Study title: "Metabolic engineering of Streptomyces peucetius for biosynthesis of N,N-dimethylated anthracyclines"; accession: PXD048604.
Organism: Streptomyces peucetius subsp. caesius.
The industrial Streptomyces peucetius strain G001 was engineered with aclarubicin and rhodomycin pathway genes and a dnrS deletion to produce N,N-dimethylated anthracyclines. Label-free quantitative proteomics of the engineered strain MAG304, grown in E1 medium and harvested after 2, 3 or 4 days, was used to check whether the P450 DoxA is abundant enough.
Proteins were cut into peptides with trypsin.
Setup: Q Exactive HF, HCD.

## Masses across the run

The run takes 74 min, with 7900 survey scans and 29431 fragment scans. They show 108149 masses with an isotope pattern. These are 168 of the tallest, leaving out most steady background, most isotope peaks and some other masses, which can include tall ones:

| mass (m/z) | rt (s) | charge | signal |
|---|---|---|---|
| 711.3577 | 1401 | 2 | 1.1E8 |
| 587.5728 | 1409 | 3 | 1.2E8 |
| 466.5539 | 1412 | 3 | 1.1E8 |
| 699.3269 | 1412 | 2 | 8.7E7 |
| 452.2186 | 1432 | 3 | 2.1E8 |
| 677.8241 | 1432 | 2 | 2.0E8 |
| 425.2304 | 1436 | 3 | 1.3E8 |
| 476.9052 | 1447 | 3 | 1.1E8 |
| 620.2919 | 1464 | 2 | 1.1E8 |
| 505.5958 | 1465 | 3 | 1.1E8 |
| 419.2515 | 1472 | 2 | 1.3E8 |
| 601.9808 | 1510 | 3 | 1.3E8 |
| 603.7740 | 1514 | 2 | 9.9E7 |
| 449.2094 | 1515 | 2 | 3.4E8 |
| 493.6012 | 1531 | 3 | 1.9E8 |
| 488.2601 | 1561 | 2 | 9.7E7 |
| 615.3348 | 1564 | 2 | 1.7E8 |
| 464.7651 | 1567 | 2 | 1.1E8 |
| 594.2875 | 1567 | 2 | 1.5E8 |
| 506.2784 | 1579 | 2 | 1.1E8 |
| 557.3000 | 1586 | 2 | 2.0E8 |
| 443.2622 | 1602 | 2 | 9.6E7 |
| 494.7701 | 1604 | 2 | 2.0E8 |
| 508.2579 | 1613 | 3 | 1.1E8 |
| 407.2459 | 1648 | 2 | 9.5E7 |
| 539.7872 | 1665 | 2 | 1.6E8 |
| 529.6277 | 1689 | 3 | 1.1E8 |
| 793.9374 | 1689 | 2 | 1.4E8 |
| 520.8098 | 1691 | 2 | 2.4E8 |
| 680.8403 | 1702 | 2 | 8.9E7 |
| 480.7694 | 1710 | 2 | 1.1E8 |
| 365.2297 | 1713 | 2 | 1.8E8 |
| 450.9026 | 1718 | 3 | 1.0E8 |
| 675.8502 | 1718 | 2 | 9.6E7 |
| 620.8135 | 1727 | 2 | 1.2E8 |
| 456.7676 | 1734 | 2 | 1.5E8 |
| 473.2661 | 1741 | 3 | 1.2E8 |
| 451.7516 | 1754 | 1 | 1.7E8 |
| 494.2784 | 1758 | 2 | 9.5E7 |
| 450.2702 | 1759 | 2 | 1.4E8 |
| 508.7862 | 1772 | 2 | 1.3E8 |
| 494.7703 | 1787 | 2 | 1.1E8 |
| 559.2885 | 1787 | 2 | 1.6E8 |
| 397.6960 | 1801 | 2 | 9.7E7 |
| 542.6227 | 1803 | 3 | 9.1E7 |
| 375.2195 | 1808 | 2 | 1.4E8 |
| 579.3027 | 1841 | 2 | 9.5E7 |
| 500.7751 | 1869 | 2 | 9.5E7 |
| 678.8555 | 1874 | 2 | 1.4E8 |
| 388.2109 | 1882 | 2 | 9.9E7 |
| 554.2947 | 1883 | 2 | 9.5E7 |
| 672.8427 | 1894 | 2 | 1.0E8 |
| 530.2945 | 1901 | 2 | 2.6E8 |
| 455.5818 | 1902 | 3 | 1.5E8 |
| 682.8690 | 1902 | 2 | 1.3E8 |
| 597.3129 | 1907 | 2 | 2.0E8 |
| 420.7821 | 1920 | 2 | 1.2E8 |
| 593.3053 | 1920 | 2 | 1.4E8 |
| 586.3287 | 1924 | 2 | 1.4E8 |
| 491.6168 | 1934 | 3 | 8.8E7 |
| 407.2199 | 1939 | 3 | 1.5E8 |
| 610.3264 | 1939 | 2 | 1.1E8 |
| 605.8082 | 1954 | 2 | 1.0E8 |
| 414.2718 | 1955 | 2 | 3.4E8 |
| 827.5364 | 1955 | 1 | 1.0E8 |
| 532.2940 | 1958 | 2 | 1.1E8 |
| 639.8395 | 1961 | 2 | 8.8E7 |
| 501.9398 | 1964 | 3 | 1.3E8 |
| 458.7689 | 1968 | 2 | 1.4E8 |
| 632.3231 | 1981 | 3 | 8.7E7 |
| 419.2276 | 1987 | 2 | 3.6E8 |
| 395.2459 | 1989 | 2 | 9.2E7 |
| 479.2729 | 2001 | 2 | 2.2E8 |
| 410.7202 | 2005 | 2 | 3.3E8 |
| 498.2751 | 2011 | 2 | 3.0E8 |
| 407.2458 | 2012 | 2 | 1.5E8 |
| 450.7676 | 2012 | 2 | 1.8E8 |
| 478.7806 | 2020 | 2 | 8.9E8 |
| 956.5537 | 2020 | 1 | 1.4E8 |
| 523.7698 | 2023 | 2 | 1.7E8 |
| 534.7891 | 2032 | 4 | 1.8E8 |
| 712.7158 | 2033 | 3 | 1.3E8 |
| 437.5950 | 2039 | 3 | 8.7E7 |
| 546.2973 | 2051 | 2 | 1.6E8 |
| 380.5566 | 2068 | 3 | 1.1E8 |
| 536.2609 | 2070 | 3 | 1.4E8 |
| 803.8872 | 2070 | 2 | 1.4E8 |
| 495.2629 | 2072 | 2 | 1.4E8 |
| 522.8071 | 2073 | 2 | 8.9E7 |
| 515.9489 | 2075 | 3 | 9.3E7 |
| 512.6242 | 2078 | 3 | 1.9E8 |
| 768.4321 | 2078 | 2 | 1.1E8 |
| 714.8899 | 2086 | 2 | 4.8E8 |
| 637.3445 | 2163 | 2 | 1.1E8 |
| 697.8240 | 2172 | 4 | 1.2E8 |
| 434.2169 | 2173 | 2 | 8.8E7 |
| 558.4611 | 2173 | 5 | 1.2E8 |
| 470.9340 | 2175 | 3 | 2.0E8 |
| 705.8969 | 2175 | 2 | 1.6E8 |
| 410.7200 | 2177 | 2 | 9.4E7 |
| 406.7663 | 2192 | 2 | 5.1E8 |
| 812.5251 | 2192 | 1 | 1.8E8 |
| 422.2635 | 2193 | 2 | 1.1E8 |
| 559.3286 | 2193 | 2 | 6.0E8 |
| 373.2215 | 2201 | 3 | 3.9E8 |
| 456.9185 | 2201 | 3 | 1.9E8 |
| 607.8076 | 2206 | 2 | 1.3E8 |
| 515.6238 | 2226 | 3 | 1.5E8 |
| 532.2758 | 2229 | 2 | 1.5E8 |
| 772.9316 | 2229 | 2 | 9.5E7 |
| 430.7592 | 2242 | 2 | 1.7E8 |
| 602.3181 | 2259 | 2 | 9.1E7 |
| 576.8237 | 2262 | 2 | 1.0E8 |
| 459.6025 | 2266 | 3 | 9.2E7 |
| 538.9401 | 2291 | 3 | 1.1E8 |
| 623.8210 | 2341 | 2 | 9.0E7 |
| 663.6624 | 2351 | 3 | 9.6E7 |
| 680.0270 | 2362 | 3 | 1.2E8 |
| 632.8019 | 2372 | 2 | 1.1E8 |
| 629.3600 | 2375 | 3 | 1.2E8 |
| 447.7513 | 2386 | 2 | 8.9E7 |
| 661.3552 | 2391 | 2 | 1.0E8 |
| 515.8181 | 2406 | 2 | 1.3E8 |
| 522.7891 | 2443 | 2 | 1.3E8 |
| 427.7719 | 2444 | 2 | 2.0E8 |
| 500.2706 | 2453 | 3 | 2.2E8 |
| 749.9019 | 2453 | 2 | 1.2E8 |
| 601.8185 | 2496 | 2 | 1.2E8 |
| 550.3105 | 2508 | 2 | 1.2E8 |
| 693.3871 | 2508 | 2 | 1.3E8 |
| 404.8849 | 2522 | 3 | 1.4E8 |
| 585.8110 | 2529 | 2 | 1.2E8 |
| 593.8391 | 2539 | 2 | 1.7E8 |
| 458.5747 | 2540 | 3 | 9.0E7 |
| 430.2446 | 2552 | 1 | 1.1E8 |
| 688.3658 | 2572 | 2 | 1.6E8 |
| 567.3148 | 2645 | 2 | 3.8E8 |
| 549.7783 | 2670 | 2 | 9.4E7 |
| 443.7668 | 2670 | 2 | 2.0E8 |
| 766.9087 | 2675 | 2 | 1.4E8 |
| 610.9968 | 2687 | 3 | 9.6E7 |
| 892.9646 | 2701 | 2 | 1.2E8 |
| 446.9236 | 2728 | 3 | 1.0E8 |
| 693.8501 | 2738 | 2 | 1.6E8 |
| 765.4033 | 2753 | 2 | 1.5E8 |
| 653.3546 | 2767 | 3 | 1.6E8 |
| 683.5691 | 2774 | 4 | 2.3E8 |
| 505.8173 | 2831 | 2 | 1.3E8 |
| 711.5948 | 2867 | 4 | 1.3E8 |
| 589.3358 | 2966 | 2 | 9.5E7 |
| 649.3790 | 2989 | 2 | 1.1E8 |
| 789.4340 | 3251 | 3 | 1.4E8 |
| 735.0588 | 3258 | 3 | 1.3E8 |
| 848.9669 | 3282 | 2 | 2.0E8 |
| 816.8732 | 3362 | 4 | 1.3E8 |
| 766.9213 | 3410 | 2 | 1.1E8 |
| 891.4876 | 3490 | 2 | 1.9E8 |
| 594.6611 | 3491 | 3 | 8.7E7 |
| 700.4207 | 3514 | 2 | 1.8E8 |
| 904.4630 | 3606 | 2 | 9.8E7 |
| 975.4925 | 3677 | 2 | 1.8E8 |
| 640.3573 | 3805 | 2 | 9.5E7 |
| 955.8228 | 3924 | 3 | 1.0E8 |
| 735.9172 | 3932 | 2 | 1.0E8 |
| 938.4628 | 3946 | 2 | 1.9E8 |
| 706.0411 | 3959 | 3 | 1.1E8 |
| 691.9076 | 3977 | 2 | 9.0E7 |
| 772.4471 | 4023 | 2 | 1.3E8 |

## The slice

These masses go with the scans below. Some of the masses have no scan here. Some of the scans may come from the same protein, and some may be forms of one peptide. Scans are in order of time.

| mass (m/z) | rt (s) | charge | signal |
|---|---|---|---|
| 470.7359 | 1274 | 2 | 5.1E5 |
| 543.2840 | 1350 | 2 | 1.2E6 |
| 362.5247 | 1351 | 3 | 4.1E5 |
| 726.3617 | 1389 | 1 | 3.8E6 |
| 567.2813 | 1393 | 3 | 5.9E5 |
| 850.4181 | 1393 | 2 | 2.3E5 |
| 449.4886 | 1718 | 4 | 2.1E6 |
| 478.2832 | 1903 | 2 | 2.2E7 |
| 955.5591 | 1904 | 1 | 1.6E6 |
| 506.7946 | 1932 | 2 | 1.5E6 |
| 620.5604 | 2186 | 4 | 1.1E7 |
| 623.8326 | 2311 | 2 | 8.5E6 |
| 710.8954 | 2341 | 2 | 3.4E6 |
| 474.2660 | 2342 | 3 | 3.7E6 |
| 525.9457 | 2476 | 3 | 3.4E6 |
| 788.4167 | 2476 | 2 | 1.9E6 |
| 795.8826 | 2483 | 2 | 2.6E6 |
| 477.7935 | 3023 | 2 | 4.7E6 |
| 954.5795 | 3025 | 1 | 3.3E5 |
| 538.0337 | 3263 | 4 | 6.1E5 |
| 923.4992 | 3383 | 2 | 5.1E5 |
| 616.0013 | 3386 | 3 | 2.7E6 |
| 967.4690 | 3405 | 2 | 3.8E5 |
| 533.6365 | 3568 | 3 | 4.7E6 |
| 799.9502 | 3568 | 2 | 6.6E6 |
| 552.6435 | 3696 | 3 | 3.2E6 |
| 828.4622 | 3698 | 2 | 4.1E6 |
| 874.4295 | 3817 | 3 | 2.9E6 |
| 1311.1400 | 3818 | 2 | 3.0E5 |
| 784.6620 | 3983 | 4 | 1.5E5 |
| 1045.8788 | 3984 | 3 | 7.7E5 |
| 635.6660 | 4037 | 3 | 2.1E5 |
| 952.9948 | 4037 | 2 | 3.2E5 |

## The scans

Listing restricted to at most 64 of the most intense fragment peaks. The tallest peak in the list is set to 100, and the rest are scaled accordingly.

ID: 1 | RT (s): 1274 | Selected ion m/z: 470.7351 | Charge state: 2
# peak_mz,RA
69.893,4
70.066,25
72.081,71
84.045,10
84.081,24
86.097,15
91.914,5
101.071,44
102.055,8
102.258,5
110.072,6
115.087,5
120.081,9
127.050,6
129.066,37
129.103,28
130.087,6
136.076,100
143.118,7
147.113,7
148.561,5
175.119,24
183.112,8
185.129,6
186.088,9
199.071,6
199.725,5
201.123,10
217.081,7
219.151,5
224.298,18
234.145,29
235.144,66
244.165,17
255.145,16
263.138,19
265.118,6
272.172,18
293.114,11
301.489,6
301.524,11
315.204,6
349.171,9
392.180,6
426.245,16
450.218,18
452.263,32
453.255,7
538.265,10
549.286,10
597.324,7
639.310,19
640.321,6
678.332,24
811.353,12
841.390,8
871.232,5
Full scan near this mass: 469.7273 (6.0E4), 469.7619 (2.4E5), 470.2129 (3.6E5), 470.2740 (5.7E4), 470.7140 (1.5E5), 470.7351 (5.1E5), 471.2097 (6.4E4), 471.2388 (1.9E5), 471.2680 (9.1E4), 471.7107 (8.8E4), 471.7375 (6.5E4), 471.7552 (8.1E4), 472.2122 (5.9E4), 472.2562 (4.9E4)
Proposed peptides:
1. VYEVTDSK	high, 99%
Marked peaks: 147.11 is y1; 234.15 is y2; 349.17 is y3; 450.22 is y4; 549.29 is y5; 678.33 is y6; 841.39 is y7; 263.14 is b2; 392.18 is b3; 129.10 is y1-H2O; 130.09 is y1-NH3; 235.14 is a2; 183.11 is int. VT-H2O; 199.07 is int. TD-H2O; 201.12 is int. VT; 217.08 is int. TD; 265.12 is int. YE-CO; 293.11 is int. YE; 72.08 is imm. V; 84.05 is imm. E-H2O; 84.08 is imm. K-NH3; 102.06 is imm. E; 136.08 is imm. Y
Probable second peptide in the scan: GAGDTSRFE, charge 2, m/z 470.21; its peaks: 129.07 is b2; 186.09 is b3; 538.27 is y4; 639.31 is y5; 811.35 is y7

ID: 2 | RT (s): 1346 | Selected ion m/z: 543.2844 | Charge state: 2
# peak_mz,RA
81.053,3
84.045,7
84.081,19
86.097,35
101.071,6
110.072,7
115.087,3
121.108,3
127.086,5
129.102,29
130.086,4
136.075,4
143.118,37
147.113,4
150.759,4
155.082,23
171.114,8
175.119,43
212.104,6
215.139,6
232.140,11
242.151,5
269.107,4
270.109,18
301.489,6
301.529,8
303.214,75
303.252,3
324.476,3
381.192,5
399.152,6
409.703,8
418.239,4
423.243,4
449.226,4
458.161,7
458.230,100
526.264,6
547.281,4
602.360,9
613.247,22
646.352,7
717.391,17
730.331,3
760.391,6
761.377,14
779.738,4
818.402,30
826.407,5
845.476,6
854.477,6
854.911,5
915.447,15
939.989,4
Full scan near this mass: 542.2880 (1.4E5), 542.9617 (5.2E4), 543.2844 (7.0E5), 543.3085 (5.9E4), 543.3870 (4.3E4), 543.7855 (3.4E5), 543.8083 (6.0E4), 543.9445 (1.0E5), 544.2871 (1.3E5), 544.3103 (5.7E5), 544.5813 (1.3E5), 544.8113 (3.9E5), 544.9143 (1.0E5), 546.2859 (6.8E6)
Proposed peptides:
1. GLPGDEVDKR	high, 99%
Marked peaks: 175.12 is y1; 303.21 is y2; 418.24 is y3; 646.35 is y5; 761.38 is y6; 381.19 is y6^2; 818.40 is y7; 409.70 is y7^2; 915.45 is y8; 458.23 is y8^2; 171.11 is b2; 449.23 is y8-H2O^2; 143.12 is a2; 127.09 is int. PG-CO; 155.08 is int. PG; 270.11 is int. PGD; 399.15 is int. PGDE; 613.25 is int. PGDEVD; 84.05 is imm. E-H2O; 84.08 is imm. K-NH3; 86.10 is imm. L/I

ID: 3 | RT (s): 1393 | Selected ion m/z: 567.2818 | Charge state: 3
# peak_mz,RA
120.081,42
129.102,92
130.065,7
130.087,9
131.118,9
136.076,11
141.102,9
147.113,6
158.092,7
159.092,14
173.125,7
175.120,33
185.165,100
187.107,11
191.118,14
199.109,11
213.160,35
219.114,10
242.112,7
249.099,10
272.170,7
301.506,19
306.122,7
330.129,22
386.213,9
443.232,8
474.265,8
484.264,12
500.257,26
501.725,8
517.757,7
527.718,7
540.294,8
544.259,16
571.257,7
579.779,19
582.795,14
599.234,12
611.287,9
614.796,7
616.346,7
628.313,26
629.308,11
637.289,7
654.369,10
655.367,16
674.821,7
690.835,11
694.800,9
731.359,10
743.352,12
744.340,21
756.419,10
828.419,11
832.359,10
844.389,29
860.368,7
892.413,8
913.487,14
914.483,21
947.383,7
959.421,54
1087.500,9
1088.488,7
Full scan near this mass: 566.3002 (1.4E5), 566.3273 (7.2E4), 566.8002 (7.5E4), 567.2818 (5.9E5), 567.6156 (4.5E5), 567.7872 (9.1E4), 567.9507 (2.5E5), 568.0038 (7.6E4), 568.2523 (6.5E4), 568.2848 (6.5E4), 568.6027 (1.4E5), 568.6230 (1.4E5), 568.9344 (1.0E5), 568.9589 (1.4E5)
Proposed peptides:
1. LVVDDAKDTDQGGGGPR	high, 99%
Marked peaks: 175.12 is y1; 272.17 is y2; 386.21 is y4; 443.23 is y5; 500.26 is y6; 628.31 is y7; 743.35 is y8; 844.39 is y9; 959.42 is y10; 1087.50 is y11; 544.26 is y11^2; 579.78 is y12^2; 637.29 is y13^2; 694.80 is y14^2; 744.34 is y15^2; 213.16 is b2; 629.31 is b12^2; 158.09 is y1-NH3; 611.29 is y7-NH3; 571.26 is y12-NH3^2; 185.17 is a2; 330.13 is int. VDD

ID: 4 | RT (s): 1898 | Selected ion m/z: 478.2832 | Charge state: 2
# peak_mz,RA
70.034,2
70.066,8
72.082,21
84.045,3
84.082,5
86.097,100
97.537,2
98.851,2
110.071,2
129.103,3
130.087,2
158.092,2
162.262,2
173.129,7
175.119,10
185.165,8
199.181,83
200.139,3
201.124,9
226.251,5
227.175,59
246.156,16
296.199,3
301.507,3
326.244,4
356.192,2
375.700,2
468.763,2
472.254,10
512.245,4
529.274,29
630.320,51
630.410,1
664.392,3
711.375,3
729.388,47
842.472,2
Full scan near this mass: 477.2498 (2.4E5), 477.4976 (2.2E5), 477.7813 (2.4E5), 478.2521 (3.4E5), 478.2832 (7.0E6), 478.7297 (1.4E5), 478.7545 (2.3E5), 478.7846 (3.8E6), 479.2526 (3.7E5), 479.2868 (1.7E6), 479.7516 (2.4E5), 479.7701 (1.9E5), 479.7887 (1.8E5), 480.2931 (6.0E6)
Proposed peptides:
1. LLVTGPEAR	high, 99%
Marked peaks: 175.12 is y1; 246.16 is y2; 472.25 is y4; 529.27 is y5; 630.32 is y6; 729.39 is y7; 842.47 is y8; 227.18 is b2; 326.24 is b3; 158.09 is y1-NH3; 512.25 is y5-NH3; 711.38 is y7-H2O; 356.19 is y7-H2O^2; 199.18 is a2; 173.13 is int. VT-CO; 201.12 is int. VT; 70.07 is imm. P; 72.08 is imm. V; 84.05 is imm. E-H2O; 86.10 is imm. L/I

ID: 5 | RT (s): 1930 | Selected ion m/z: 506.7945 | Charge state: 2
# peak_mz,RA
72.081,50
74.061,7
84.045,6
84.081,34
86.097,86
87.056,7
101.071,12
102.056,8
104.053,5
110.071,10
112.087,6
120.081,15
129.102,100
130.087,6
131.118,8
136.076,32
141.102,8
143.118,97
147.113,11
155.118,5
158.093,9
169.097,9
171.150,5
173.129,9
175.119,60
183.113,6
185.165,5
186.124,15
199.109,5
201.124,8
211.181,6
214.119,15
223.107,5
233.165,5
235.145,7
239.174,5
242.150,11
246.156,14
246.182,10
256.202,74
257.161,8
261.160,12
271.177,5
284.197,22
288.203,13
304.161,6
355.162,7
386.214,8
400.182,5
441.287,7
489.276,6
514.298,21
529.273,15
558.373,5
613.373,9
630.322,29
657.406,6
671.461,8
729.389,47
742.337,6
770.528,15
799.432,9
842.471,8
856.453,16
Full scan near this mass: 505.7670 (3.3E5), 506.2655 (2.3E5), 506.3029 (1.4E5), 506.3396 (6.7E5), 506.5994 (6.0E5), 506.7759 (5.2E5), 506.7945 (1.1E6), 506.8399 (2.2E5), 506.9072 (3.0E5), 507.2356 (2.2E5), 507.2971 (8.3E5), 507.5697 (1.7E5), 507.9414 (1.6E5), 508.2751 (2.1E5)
Relative to scan 4, this peptide measures about 57.02 Da heavier. The peaks in common include that scan's y1, y2, y5, y6, y7 and y8. Moved by the same mass: scan 4's b2 to 284.20.
Proposed peptides:
1. [Carbamidomethyl]-LLVTGPEAR	medium, 80%
2. anything else	very low, 20%
Marked peaks: 175.12 is y1; 246.16 is y2; 529.27 is y5; 630.32 is y6; 729.39 is y7; 842.47 is y8; 284.20 is b2; 158.09 is y1-NH3; 143.12 is a1; 256.20 is a2; 173.13 is int. VT-CO; 183.11 is int. VT-H2O; 201.12 is int. VT; 355.16 is int. GPEA; 72.08 is imm. V; 74.06 is imm. T; 84.05 is imm. E-H2O; 86.10 is imm. L/I; 102.06 is imm. E; 112.09 is imm. R-NH3

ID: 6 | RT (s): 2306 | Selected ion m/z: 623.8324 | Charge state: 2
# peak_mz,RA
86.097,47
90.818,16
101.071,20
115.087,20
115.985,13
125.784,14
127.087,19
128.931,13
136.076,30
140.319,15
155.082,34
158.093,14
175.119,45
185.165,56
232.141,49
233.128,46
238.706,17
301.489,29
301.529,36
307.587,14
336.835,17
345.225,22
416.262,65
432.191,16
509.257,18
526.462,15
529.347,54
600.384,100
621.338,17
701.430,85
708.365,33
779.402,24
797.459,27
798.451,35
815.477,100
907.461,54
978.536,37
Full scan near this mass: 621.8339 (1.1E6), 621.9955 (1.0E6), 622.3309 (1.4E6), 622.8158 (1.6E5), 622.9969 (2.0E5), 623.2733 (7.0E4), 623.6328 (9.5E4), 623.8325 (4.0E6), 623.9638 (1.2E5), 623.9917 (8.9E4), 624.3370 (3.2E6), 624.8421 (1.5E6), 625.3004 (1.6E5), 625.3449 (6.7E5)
Proposed peptides:
1. GGGPYNTAIALGR	high, 99%
Marked peaks: 175.12 is y1; 232.14 is y2; 345.23 is y3; 416.26 is y4; 529.35 is y5; 600.38 is y6; 701.43 is y7; 815.48 is y8; 978.54 is y9; 432.19 is b5; 158.09 is y1-NH3; 797.46 is y8-H2O; 798.45 is y8-NH3; 127.09 is int. GP-CO; 155.08 is int. GP; 86.10 is imm. L/I; 136.08 is imm. Y
Probable second peptide in the scan: VIQGAASGEFLR, charge 2, m/z 624.34; its peaks: 621.34 is y5; 708.37 is y6; 779.40 is y7; 907.46 is y9

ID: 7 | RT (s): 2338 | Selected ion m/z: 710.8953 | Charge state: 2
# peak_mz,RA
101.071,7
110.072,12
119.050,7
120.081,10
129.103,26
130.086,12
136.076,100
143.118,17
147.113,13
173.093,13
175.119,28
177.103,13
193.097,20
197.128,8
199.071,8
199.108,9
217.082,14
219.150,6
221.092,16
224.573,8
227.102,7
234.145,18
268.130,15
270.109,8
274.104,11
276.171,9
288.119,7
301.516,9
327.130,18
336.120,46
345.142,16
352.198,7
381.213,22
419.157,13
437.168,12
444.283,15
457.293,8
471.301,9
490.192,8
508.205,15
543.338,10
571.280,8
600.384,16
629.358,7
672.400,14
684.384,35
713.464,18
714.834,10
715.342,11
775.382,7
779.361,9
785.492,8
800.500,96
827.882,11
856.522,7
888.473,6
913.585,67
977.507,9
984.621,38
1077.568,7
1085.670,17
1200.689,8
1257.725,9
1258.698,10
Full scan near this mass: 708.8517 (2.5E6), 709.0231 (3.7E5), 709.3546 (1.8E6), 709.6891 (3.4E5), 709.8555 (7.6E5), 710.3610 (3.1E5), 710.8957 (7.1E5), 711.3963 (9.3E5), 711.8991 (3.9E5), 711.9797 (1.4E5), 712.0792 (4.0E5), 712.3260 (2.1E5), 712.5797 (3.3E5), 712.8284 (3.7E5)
Proposed peptides:
1. YGDTAISLRPLSK	high, 99%
Marked peaks: 147.11 is y1; 234.15 is y2; 444.28 is y4; 600.38 is y5; 713.46 is y6; 800.50 is y7; 913.59 is y8; 457.29 is y8^2; 984.62 is y9; 1085.67 is y10; 543.34 is y10^2; 1200.69 is y11; 1257.73 is y12; 629.36 is y12^2; 221.09 is b2; 336.12 is b3; 437.17 is b4; 508.21 is b5; 977.51 is b9; 129.10 is y1-H2O; 130.09 is y1-NH3; 419.16 is b4-H2O; 490.19 is b5-H2O; 193.10 is a2; 173.09 is int. TA; 199.07 is int. DT-H2O; 217.08 is int. DT; 270.11 is int. DTA-H2O; 274.10 is int. GDT; 288.12 is int. DTA; 345.14 is int. GDTA; 136.08 is imm. Y

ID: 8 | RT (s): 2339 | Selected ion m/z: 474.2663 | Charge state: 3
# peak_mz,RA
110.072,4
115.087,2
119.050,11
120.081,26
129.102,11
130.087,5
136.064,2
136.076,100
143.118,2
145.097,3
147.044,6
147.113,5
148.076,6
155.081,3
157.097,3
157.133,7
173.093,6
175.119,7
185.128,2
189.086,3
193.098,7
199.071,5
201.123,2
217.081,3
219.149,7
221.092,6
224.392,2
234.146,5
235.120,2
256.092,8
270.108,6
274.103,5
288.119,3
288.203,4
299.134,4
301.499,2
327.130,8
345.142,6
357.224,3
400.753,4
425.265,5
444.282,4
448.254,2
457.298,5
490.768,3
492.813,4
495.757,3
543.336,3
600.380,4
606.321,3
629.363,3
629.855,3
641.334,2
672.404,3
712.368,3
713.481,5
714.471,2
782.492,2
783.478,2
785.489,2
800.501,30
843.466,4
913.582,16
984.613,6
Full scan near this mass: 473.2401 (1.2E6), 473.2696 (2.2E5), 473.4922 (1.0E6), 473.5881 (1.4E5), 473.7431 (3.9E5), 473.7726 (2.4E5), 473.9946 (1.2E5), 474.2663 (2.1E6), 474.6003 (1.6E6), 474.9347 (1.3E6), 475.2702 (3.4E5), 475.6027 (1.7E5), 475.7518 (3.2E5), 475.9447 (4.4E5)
The same neutral mass as scan 7, in a different charge state and at about the same time. Shared peaks include that scan's y4, y5, y7, y8, y8^2, y9, y10^2 and y12^2.
Proposed peptides:
1. YGDTAISLRPLSK	high, 99%
Marked peaks: 147.11 is y1; 234.15 is y2; 444.28 is y4; 600.38 is y5; 800.50 is y7; 400.75 is y7^2; 913.58 is y8; 457.30 is y8^2; 984.61 is y9; 492.81 is y9^2; 543.34 is y10^2; 629.36 is y12^2; 221.09 is b2; 129.10 is y1-H2O; 130.09 is y1-NH3; 782.49 is y7-H2O; 783.48 is y7-NH3; 193.10 is a2; 145.10 is int. TA-CO; 155.08 is int. TA-H2O; 157.13 is int. AI-CO; 173.09 is int. TA; 185.13 is int. AI; 189.09 is int. DT-CO; 199.07 is int. DT-H2O; 201.12 is int. IS; 217.08 is int. DT; 256.09 is int. GDT-H2O; 270.11 is int. DTA-H2O; 274.10 is int. GDT; 288.12 is int. DTA; 345.14 is int. GDTA; 357.22 is int. SLR; 136.08 is imm. Y

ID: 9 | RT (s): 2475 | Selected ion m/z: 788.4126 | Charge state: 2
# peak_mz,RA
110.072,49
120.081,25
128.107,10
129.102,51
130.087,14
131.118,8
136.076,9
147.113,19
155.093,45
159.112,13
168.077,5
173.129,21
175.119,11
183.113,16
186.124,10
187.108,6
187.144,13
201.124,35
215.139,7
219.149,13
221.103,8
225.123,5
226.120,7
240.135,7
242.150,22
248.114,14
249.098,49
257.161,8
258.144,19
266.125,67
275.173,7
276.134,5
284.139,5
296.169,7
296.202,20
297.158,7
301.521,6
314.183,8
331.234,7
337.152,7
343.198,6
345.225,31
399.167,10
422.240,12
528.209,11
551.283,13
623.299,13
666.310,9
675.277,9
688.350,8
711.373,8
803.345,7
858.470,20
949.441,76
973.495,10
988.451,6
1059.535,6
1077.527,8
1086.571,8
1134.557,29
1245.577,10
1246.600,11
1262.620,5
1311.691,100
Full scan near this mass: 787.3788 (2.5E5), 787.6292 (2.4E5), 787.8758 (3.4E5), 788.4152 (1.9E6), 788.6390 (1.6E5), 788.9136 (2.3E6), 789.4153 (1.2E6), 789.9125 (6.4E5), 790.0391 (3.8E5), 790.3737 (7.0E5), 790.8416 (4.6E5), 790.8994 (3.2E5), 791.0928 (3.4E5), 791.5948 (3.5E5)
Proposed peptides:
1. VTIQGKPWDEFQK	high, 99%
Marked peaks: 147.11 is y1; 275.17 is y2; 422.24 is y3; 551.28 is y4; 666.31 is y5; 949.44 is y7; 1134.56 is y9; 1262.62 is y10; 688.35 is y11^2; 201.12 is b2; 129.10 is y1-H2O; 130.09 is y1-NH3; 257.16 is y2-H2O; 258.14 is y2-NH3; 1059.54 is y8-H2O; 623.30 is y10-NH3^2; 183.11 is b2-H2O; 173.13 is a2; 314.18 is int. QGK; 343.20 is int. TIQ; 399.17 is int. PWD; 528.21 is int. PWDE; 675.28 is int. PWDEF; 120.08 is imm. F

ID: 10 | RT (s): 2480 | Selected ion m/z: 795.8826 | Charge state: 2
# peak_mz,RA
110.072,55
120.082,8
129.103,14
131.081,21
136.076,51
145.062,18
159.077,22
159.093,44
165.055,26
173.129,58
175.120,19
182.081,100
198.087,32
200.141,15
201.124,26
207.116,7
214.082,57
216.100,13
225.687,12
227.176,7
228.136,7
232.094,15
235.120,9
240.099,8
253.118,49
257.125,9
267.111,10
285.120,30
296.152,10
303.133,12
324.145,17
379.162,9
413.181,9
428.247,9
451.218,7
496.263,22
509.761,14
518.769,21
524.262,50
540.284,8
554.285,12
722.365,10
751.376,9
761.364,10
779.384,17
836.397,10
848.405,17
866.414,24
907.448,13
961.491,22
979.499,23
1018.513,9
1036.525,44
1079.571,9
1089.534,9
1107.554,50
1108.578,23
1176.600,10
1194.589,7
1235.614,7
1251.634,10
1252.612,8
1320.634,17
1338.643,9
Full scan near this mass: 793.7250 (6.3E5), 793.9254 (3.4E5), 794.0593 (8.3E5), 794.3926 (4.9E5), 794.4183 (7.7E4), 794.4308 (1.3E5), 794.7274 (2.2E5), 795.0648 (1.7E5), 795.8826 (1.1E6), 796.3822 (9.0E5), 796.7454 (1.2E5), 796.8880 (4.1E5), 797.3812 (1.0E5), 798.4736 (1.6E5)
Proposed peptides:
1. TVWHPTGSLGASGSAY	high, 99%
Marked peaks: 182.08 is y1; 253.12 is y2; 201.12 is b2; 524.26 is b4; 722.37 is b6; 779.38 is b7; 866.41 is b8; 979.50 is b9; 1036.53 is b10; 518.77 is b10^2; 1107.55 is b11; 554.29 is b11^2; 1194.59 is b12; 1338.64 is b14; 379.16 is y4-H2O; 761.36 is b7-H2O; 848.41 is b8-H2O; 961.49 is b9-H2O; 1018.51 is b10-H2O; 509.76 is b10-H2O^2; 1089.53 is b11-H2O; 1320.63 is b14-H2O; 173.13 is a2; 1079.57 is a11; 131.08 is int. TG-CO; 145.06 is int. GS; 159.08 is int. TG; 198.09 is int. GAS-H2O; 214.08 is int. SGS-H2O; 216.10 is int. GAS; 232.09 is int. SGS; 235.12 is int. HP; 296.15 is int. WH-CO; 303.13 is int. ASGS; 324.15 is int. WH; 110.07 is imm. H; 136.08 is imm. Y; 159.09 is imm. W

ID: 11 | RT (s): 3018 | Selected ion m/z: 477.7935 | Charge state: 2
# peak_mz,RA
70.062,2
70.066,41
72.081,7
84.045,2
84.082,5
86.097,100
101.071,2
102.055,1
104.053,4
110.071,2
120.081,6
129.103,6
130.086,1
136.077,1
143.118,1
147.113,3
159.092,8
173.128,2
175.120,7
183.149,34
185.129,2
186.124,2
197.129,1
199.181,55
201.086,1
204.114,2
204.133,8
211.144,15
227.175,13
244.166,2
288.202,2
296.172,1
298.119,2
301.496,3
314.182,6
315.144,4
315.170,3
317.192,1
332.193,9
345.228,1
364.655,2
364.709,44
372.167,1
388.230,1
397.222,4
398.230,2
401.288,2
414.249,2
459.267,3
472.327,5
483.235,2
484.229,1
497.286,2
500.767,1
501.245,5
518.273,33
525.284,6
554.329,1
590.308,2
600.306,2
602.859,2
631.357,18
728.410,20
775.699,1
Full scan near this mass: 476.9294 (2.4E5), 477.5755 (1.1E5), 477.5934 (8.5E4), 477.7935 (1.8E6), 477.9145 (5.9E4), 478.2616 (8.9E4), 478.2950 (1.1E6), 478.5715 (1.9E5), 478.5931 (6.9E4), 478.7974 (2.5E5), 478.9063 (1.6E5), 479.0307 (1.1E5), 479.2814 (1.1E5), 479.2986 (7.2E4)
Proposed peptides:
1. LLPLWQGK	high, 98%
Marked peaks: 147.11 is y1; 204.13 is y2; 332.19 is y3; 518.27 is y4; 631.36 is y5; 728.41 is y6; 364.71 is y6^2; 227.18 is b2; 129.10 is y1-H2O; 130.09 is y1-NH3; 186.12 is y2-H2O; 314.18 is y3-H2O; 315.17 is y3-NH3; 501.25 is y4-NH3; 199.18 is a2; 183.15 is int. LP-CO; 211.14 is int. LP; 315.14 is int. WQ; 372.17 is int. WQG; 397.22 is int. PLW; 525.28 is int. PLWQ; 70.07 is imm. P; 84.05 is imm. Q-NH3; 84.08 is imm. K-NH3; 86.10 is imm. L/I; 101.07 is imm. Q; 159.09 is imm. W

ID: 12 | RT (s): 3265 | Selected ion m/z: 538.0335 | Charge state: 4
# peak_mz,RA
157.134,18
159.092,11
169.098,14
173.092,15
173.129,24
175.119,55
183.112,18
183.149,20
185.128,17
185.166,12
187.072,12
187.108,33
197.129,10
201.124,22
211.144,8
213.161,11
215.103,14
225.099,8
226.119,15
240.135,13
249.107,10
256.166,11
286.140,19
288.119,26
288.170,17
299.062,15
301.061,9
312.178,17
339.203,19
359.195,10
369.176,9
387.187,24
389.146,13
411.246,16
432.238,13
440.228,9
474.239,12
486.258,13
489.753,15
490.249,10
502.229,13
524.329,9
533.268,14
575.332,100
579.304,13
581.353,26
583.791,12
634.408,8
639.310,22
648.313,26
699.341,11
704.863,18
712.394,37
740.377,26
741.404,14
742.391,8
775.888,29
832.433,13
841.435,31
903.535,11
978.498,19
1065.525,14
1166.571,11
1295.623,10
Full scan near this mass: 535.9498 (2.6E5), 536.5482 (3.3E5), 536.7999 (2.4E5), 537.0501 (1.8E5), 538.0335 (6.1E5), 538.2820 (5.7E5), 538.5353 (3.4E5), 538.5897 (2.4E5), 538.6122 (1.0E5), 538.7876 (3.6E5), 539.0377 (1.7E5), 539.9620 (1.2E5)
Proposed peptides:
1. VTADVLAALETSHEMGLVHR	high, 99%
Marked peaks: 175.12 is y1; 312.18 is y2; 411.25 is y3; 524.33 is y4; 581.35 is y5; 712.39 is y6; 841.44 is y7; 978.50 is y8; 489.75 is y8^2; 1065.53 is y9; 533.27 is y9^2; 1166.57 is y10; 583.79 is y10^2; 1295.62 is y11; 648.31 is y11^2; 704.86 is y12^2; 740.38 is y13^2; 775.89 is y14^2; 832.43 is y15^2; 201.12 is b2; 387.19 is b4; 486.26 is b5; 639.31 is y11-H2O^2; 183.11 is b2-H2O; 369.18 is b4-H2O; 173.13 is a2; 359.20 is a4; 157.13 is int. LA-CO; 173.09 is int. TA; 185.13 is int. LA; 185.17 is int. VL-CO; 187.07 is int. AD; 187.11 is int. DV-CO; 213.16 is int. VL; 215.10 is int. DV; 225.10 is int. SH; 256.17 is int. LAA; 286.14 is int. ADV; 288.12 is int. TAD

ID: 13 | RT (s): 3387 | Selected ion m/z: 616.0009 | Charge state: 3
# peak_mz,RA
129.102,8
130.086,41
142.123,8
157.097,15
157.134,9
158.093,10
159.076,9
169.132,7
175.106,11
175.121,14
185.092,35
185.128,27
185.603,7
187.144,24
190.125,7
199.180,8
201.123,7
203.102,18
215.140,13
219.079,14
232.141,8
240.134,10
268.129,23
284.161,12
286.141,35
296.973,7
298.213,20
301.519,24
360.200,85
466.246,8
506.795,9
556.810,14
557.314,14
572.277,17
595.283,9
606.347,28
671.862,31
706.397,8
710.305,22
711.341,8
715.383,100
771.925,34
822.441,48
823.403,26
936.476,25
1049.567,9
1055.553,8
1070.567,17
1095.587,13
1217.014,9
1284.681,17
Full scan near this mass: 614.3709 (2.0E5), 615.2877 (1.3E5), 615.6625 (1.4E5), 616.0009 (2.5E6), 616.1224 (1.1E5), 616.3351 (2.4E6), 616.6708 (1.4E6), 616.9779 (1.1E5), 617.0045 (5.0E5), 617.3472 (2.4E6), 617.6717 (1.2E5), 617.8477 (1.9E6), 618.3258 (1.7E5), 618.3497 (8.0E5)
Proposed peptides:
1. TTTLSMVTGLLRPDQGR	high, 99%
Marked peaks: 175.12 is y1; 232.14 is y2; 360.20 is y3; 572.28 is y5; 556.81 is y10^2; 606.35 is y11^2; 671.86 is y12^2; 715.38 is y13^2; 771.93 is y14^2; 822.44 is y15^2; 203.10 is b2; 158.09 is y1-NH3; 1095.59 is y10-NH3; 185.09 is b2-H2O; 286.14 is b3-H2O; 175.11 is a2; 159.08 is int. TG; 187.14 is int. TL-CO; 201.12 is int. LS; 215.14 is int. TL; 219.08 is int. SM; 557.31 is y10^2 M+1

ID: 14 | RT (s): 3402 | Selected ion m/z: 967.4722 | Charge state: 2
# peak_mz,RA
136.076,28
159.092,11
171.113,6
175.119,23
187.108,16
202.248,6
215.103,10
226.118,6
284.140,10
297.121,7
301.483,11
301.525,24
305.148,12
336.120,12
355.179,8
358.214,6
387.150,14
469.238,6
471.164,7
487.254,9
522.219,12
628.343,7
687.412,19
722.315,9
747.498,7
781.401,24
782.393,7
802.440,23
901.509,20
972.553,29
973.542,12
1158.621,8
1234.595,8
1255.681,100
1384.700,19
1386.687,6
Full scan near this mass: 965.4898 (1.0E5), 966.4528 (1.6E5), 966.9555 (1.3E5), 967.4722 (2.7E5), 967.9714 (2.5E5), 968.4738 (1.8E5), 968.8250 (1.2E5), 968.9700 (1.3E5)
Proposed peptides:
1. DVDGYEPWAVDTAQIVR	high, 99%
Marked peaks: 175.12 is y1; 687.41 is y6; 802.44 is y7; 901.51 is y8; 972.55 is y9; 1158.62 is y10; 1255.68 is y11; 628.34 is y11^2; 1384.70 is y12; 215.10 is b2; 387.15 is b4; 187.11 is a2; 171.11 is int. AV; 284.14 is int. PW; 336.12 is int. DGY; 355.18 is int. PWA; 136.08 is imm. Y; 159.09 is imm. W

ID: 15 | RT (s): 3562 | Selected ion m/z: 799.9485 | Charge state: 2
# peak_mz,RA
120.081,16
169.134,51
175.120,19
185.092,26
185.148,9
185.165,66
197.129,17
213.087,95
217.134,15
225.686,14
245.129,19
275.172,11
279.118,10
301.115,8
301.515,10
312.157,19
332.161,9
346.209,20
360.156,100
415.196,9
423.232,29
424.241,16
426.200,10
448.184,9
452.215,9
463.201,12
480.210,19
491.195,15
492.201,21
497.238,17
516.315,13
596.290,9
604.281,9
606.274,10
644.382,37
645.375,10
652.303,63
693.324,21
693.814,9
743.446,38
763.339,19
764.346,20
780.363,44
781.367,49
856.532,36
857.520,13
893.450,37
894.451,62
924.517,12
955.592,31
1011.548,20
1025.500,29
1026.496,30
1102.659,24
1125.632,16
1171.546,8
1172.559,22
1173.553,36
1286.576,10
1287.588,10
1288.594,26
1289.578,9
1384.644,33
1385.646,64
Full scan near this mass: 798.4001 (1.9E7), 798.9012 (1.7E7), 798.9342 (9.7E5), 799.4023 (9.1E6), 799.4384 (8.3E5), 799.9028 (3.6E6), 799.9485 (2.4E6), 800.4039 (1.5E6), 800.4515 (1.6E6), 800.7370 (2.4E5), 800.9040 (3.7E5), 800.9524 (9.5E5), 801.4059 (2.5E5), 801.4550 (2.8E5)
Proposed peptides:
1. PVDNAFVIVGAGLAGAK	high, 98%
Marked peaks: 275.17 is y3; 346.21 is y4; 516.32 is y6; 644.38 is y8; 743.45 is y9; 856.53 is y10; 955.59 is y11; 1102.66 is y12; 197.13 is b2; 312.16 is b3; 426.20 is b4; 497.24 is b5; 480.21 is b5-NH3; 169.13 is a2; 301.12 is int. DNA; 448.18 is int. DNAF; 120.08 is imm. F

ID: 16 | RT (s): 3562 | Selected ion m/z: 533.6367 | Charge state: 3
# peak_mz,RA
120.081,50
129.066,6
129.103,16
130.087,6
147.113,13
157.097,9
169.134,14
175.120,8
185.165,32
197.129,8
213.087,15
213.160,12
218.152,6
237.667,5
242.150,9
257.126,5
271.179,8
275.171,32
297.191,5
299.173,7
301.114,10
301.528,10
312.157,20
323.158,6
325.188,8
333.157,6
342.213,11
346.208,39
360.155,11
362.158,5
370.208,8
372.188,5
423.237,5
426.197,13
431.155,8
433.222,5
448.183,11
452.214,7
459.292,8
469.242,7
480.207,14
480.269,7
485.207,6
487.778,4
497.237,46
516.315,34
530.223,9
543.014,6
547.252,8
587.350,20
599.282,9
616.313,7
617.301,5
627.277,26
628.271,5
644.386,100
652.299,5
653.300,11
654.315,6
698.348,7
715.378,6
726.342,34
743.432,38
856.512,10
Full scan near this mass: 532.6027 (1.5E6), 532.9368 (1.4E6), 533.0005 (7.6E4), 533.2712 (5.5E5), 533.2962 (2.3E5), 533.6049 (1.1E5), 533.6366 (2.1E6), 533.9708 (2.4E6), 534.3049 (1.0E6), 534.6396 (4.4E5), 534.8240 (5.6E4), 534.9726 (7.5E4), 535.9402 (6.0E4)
Same neutral mass as scan 15, at another charge and at about the same time. Shared peaks include that scan's b3, b4, b5, y3, y4, y6, y9 and y10.
Proposed peptides:
1. PVDNAFVIVGAGLAGAK	high, 99%
Marked peaks: 147.11 is y1; 218.15 is y2; 275.17 is y3; 346.21 is y4; 459.29 is y5; 516.32 is y6; 587.35 is y7; 743.43 is y9; 856.51 is y10; 644.39 is y14^2; 197.13 is b2; 312.16 is b3; 426.20 is b4; 497.24 is b5; 129.10 is y1-H2O; 130.09 is y1-NH3; 480.21 is b5-NH3; 627.28 is b6-NH3; 726.34 is b7-NH3; 169.13 is a2; 469.24 is a5; 129.07 is int. GA; 157.10 is int. VG; 185.17 is int. VI-CO; 213.16 is int. VI; 242.15 is int. AGL; 299.17 is int. GAGL; 301.11 is int. DNA; 333.16 is int. NAF; 448.18 is int. DNAF; 120.08 is imm. F

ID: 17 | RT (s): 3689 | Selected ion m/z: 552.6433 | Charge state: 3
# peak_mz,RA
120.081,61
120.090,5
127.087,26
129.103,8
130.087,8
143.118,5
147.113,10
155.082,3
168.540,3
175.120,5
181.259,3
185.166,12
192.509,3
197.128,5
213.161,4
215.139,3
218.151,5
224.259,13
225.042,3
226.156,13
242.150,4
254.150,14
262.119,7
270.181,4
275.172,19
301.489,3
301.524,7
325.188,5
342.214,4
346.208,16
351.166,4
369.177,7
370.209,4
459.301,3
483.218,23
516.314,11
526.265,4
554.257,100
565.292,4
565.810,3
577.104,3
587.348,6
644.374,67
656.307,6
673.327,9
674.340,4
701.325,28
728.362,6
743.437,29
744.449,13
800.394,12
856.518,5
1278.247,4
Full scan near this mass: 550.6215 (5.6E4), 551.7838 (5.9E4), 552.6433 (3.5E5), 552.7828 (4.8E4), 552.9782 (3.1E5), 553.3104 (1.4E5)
Compared with scan 16, this peptide measures about 57.02 Da heavier. Shared peaks include that scan's y2, y3, y4, y5, y6, y7, y9 and y10. Shifted by that mass: scan 16's b2 to 254.15, b3 to 369.18, b4 to 483.22, b5 to 554.26.
Proposed peptides:
1. [Carbamidomethyl]-PVDNAFVIVGAGLAGAK	fairly high, 90%
Marked peaks: 147.11 is y1; 218.15 is y2; 275.17 is y3; 346.21 is y4; 459.30 is y5; 516.31 is y6; 587.35 is y7; 644.37 is y8; 743.44 is y9; 856.52 is y10; 155.08 is b1; 254.15 is b2; 369.18 is b3; 483.22 is b4; 554.26 is b5; 701.33 is b6; 800.39 is b7; 129.10 is y1-H2O; 130.09 is y1-NH3; 351.17 is b3-H2O; 127.09 is a1; 226.16 is a2; 526.27 is a5; 673.33 is a6; 185.17 is int. VI-CO; 213.16 is int. VI; 242.15 is int. AGL; 270.18 is int. IVG; 120.08 is imm. F

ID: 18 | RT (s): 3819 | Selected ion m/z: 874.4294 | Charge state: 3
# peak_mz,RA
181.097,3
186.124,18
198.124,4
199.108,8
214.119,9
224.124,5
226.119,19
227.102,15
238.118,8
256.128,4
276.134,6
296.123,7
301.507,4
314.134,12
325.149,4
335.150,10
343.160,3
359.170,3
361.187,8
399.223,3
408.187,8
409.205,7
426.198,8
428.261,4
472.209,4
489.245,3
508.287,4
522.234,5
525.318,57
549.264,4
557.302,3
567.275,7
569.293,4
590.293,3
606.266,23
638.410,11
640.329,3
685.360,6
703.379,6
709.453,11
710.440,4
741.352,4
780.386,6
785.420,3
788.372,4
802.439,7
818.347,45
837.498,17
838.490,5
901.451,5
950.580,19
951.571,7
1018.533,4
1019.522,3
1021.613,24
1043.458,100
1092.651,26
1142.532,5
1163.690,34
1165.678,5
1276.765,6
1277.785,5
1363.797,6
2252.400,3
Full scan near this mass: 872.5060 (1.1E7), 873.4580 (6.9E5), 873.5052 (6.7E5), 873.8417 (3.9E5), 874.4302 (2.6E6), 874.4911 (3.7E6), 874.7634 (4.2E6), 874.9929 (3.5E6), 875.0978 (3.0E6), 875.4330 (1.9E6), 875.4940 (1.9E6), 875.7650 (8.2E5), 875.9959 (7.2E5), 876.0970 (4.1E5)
Proposed peptides:
1. NVFQTLVSFPTGSTVPQPDAAEC[Carbamidomethyl]R	fairly high, 90%
Marked peaks: 335.15 is y2; 606.27 is y5; 818.35 is y7; 1043.46 is y9; 522.23 is y9^2; 1142.53 is y10; 214.12 is b2; 361.19 is b3; 489.25 is b4; 590.29 is b5; 703.38 is b6; 802.44 is b7; 785.42 is b7-NH3; 1018.53 is b9-H2O; 1019.52 is b9-NH3; 186.12 is a2; 238.12 is int. PTG-H2O; 256.13 is int. PTG; 343.16 is int. PTGS

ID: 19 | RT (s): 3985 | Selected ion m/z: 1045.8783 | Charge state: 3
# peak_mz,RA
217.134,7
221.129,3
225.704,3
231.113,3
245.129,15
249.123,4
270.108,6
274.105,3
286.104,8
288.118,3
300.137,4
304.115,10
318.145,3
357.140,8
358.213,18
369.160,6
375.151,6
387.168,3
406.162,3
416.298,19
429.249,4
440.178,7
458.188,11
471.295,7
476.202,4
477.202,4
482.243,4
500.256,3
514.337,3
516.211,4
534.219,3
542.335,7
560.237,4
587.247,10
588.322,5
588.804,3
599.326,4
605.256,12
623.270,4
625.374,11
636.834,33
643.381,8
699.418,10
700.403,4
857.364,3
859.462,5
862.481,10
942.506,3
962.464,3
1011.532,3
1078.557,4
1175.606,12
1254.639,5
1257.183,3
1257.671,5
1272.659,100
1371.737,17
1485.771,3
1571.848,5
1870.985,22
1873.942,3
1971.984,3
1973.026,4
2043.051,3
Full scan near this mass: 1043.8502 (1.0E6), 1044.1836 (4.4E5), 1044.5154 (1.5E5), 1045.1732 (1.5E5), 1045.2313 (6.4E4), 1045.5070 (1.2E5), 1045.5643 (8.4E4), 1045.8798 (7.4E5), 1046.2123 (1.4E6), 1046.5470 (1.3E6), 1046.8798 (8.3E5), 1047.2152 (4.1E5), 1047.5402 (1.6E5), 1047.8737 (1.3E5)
Proposed peptides:
1. TSDATFPFILATPAMSIVPPSEYPADKLR	high, 99%
Marked peaks: 416.30 is y3; 699.42 is y6; 862.48 is y7; 1078.56 is y9; 1175.61 is y10; 1272.66 is y11; 636.83 is y11^2; 1371.74 is y12; 1571.85 is y14; 1870.99 is y17; 2043.05 is y19; 1257.18 is y23^2; 304.12 is b3; 375.15 is b4; 476.20 is b5; 623.27 is b6; 1254.64 is y11-H2O; 286.10 is b3-H2O; 357.14 is b4-H2O; 458.19 is b5-H2O; 605.26 is b6-H2O; 962.46 is b9-H2O; 217.13 is int. FP-CO; 221.13 is int. TF-CO; 231.11 is int. TF-H2O; 245.13 is int. FP; 249.12 is int. TF; 270.11 is int. DAT-H2O; 274.11 is int. SDA; 288.12 is int. DAT; 300.14 is int. PAM; 358.21 is int. PFI; 387.17 is int. PAMS; 471.30 is int. PFIL; 477.20 is int. PSEY; 500.26 is int. PAMSI; 542.34 is int. PFILA; 599.33 is int. PAMSIV; 643.38 is int. PFILAT

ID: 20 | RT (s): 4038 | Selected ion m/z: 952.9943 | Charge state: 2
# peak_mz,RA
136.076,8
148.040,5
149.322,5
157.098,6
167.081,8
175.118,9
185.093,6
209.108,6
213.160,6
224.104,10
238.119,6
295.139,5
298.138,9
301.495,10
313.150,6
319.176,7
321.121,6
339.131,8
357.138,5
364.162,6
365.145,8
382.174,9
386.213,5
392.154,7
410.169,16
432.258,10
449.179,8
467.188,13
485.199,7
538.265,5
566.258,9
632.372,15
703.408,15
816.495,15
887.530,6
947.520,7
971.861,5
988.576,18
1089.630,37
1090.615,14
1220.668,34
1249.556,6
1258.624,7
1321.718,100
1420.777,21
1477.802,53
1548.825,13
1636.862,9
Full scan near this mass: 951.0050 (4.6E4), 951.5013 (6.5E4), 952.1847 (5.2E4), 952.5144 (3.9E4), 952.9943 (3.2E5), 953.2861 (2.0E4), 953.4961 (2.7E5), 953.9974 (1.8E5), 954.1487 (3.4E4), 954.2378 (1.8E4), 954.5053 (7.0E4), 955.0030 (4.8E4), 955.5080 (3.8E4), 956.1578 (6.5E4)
Proposed peptides:
1. DGPSAGVTMTTALASLLSGR	high, 99%
Marked peaks: 175.12 is y1; 319.18 is y3; 432.26 is y4; 632.37 is y6; 703.41 is y7; 816.50 is y8; 887.53 is y9; 988.58 is y10; 1089.63 is y11; 1220.67 is y12; 1321.72 is y13; 1420.78 is y14; 1477.80 is y15; 1548.83 is y16; 357.14 is b4; 485.20 is b6; 339.13 is b4-H2O; 410.17 is b5-H2O; 467.19 is b6-H2O; 566.26 is b7-H2O; 157.10 is int. GV; 167.08 is int. PS-H2O; 185.09 is int. PS; 313.15 is int. GPSA

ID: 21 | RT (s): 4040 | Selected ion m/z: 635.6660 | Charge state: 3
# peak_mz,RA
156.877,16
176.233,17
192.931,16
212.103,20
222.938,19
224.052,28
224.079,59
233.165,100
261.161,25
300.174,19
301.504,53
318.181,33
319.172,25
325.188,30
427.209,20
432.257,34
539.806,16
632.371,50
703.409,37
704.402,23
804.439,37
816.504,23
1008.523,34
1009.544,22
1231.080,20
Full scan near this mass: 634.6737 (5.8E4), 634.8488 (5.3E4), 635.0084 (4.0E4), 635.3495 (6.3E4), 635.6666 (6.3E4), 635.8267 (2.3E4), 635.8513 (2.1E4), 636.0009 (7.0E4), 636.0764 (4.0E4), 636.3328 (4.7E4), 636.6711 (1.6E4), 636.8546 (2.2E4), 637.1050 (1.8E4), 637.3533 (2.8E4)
The same neutral mass as scan 20, at another charge and at about the same time. Recurring here: that scan's y3, y4, y6 and y7.
Proposed peptides:
1. DGPSAGVTMTTALASLLSGR	fairly high, 90%
Marked peaks: 319.17 is y3; 432.26 is y4; 632.37 is y6; 703.41 is y7

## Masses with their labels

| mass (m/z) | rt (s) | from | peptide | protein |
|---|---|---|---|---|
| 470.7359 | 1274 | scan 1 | VYEVTDSK | Aldehyde dehydrogenase family protein (A0ABY6IAL2) |
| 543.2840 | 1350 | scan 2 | GLPGDEVDKR | ABC transporter ATP-binding protein (A0ABY6IA03) |
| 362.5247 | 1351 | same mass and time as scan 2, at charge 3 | GLPGDEVDKR | ABC transporter ATP-binding protein (A0ABY6IA03) |
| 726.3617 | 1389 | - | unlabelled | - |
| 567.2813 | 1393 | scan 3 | LVVDDAKDTDQGGGGPR | - |
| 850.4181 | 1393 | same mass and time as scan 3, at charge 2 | LVVDDAKDTDQGGGGPR | - |
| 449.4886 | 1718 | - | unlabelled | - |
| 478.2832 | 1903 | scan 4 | LLVTGPEAR | - |
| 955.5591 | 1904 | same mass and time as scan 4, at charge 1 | LLVTGPEAR | - |
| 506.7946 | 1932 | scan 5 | [Carbamidomethyl]-LLVTGPEAR (uncertain) | - |
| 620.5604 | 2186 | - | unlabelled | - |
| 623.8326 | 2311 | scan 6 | GGGPYNTAIALGR | Carbohydrate kinase (A0ABY6IJF9) |
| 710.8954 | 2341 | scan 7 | YGDTAISLRPLSK | - |
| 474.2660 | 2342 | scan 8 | YGDTAISLRPLSK | - |
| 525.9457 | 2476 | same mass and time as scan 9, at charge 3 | VTIQGKPWDEFQK | ABC transporter substrate-binding protein (A0ABY6I5C6) |
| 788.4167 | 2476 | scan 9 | VTIQGKPWDEFQK | ABC transporter substrate-binding protein (A0ABY6I5C6) |
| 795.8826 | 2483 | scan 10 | TVWHPTGSLGASGSAY | Aldehyde dehydrogenase family protein (A0ABY6IAL2) |
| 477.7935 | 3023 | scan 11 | LLPLWQGK | ABC transporter substrate-binding protein (A0ABY6I5C6) |
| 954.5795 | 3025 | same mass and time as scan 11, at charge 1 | LLPLWQGK | ABC transporter substrate-binding protein (A0ABY6I5C6) |
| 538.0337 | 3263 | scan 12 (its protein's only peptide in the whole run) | VTADVLAALETSHEMGLVHR | non-specific serine/threonine protein kinase (A0ABY6IBL8) (rests on one peptide) |
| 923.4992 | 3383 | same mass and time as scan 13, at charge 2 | TTTLSMVTGLLRPDQGR | ABC transporter ATP-binding protein (A0ABY6IA03) |
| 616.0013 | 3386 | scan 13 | TTTLSMVTGLLRPDQGR | ABC transporter ATP-binding protein (A0ABY6IA03) |
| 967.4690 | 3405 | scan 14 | DVDGYEPWAVDTAQIVR | - |
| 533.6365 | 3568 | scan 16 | PVDNAFVIVGAGLAGAK | - |
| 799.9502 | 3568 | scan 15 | PVDNAFVIVGAGLAGAK | - |
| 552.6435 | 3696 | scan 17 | [Carbamidomethyl]-PVDNAFVIVGAGLAGAK | - |
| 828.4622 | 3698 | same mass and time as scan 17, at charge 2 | [Carbamidomethyl]-PVDNAFVIVGAGLAGAK | - |
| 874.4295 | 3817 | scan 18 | NVFQTLVSFPTGSTVPQPDAAEC[Carbamidomethyl]R | ABC transporter substrate-binding protein (A0ABY6I5C6) |
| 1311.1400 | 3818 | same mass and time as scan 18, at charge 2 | NVFQTLVSFPTGSTVPQPDAAEC[Carbamidomethyl]R | ABC transporter substrate-binding protein (A0ABY6I5C6) |
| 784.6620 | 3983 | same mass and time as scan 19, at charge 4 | TSDATFPFILATPAMSIVPPSEYPADKLR | ABC transporter substrate-binding protein (A0ABY6I5C6) |
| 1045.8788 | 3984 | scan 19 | TSDATFPFILATPAMSIVPPSEYPADKLR | ABC transporter substrate-binding protein (A0ABY6I5C6) |
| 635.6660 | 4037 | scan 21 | DGPSAGVTMTTALASLLSGR | - |
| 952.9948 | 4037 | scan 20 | DGPSAGVTMTTALASLLSGR | - |

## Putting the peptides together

- Scans 1 and 10: 2 peptides of Aldehyde dehydrogenase family protein (OGH68_22985, A0ABY6IAL2). These scans cover residues 29-36 and 283-298 of its 298 residues.
- Scans 2 and 13: 2 peptides of ABC transporter ATP-binding protein (OGH68_15785, A0ABY6IA03). These scans cover residues 58-74 and 120-129 of its 270 residues.
- Scans 9, 11, 18 and 19: 4 peptides of ABC transporter substrate-binding protein (OGH68_05380, A0ABY6I5C6). These scans cover residues 62-85, 155-183, 395-407 and 484-491 of its 524 residues.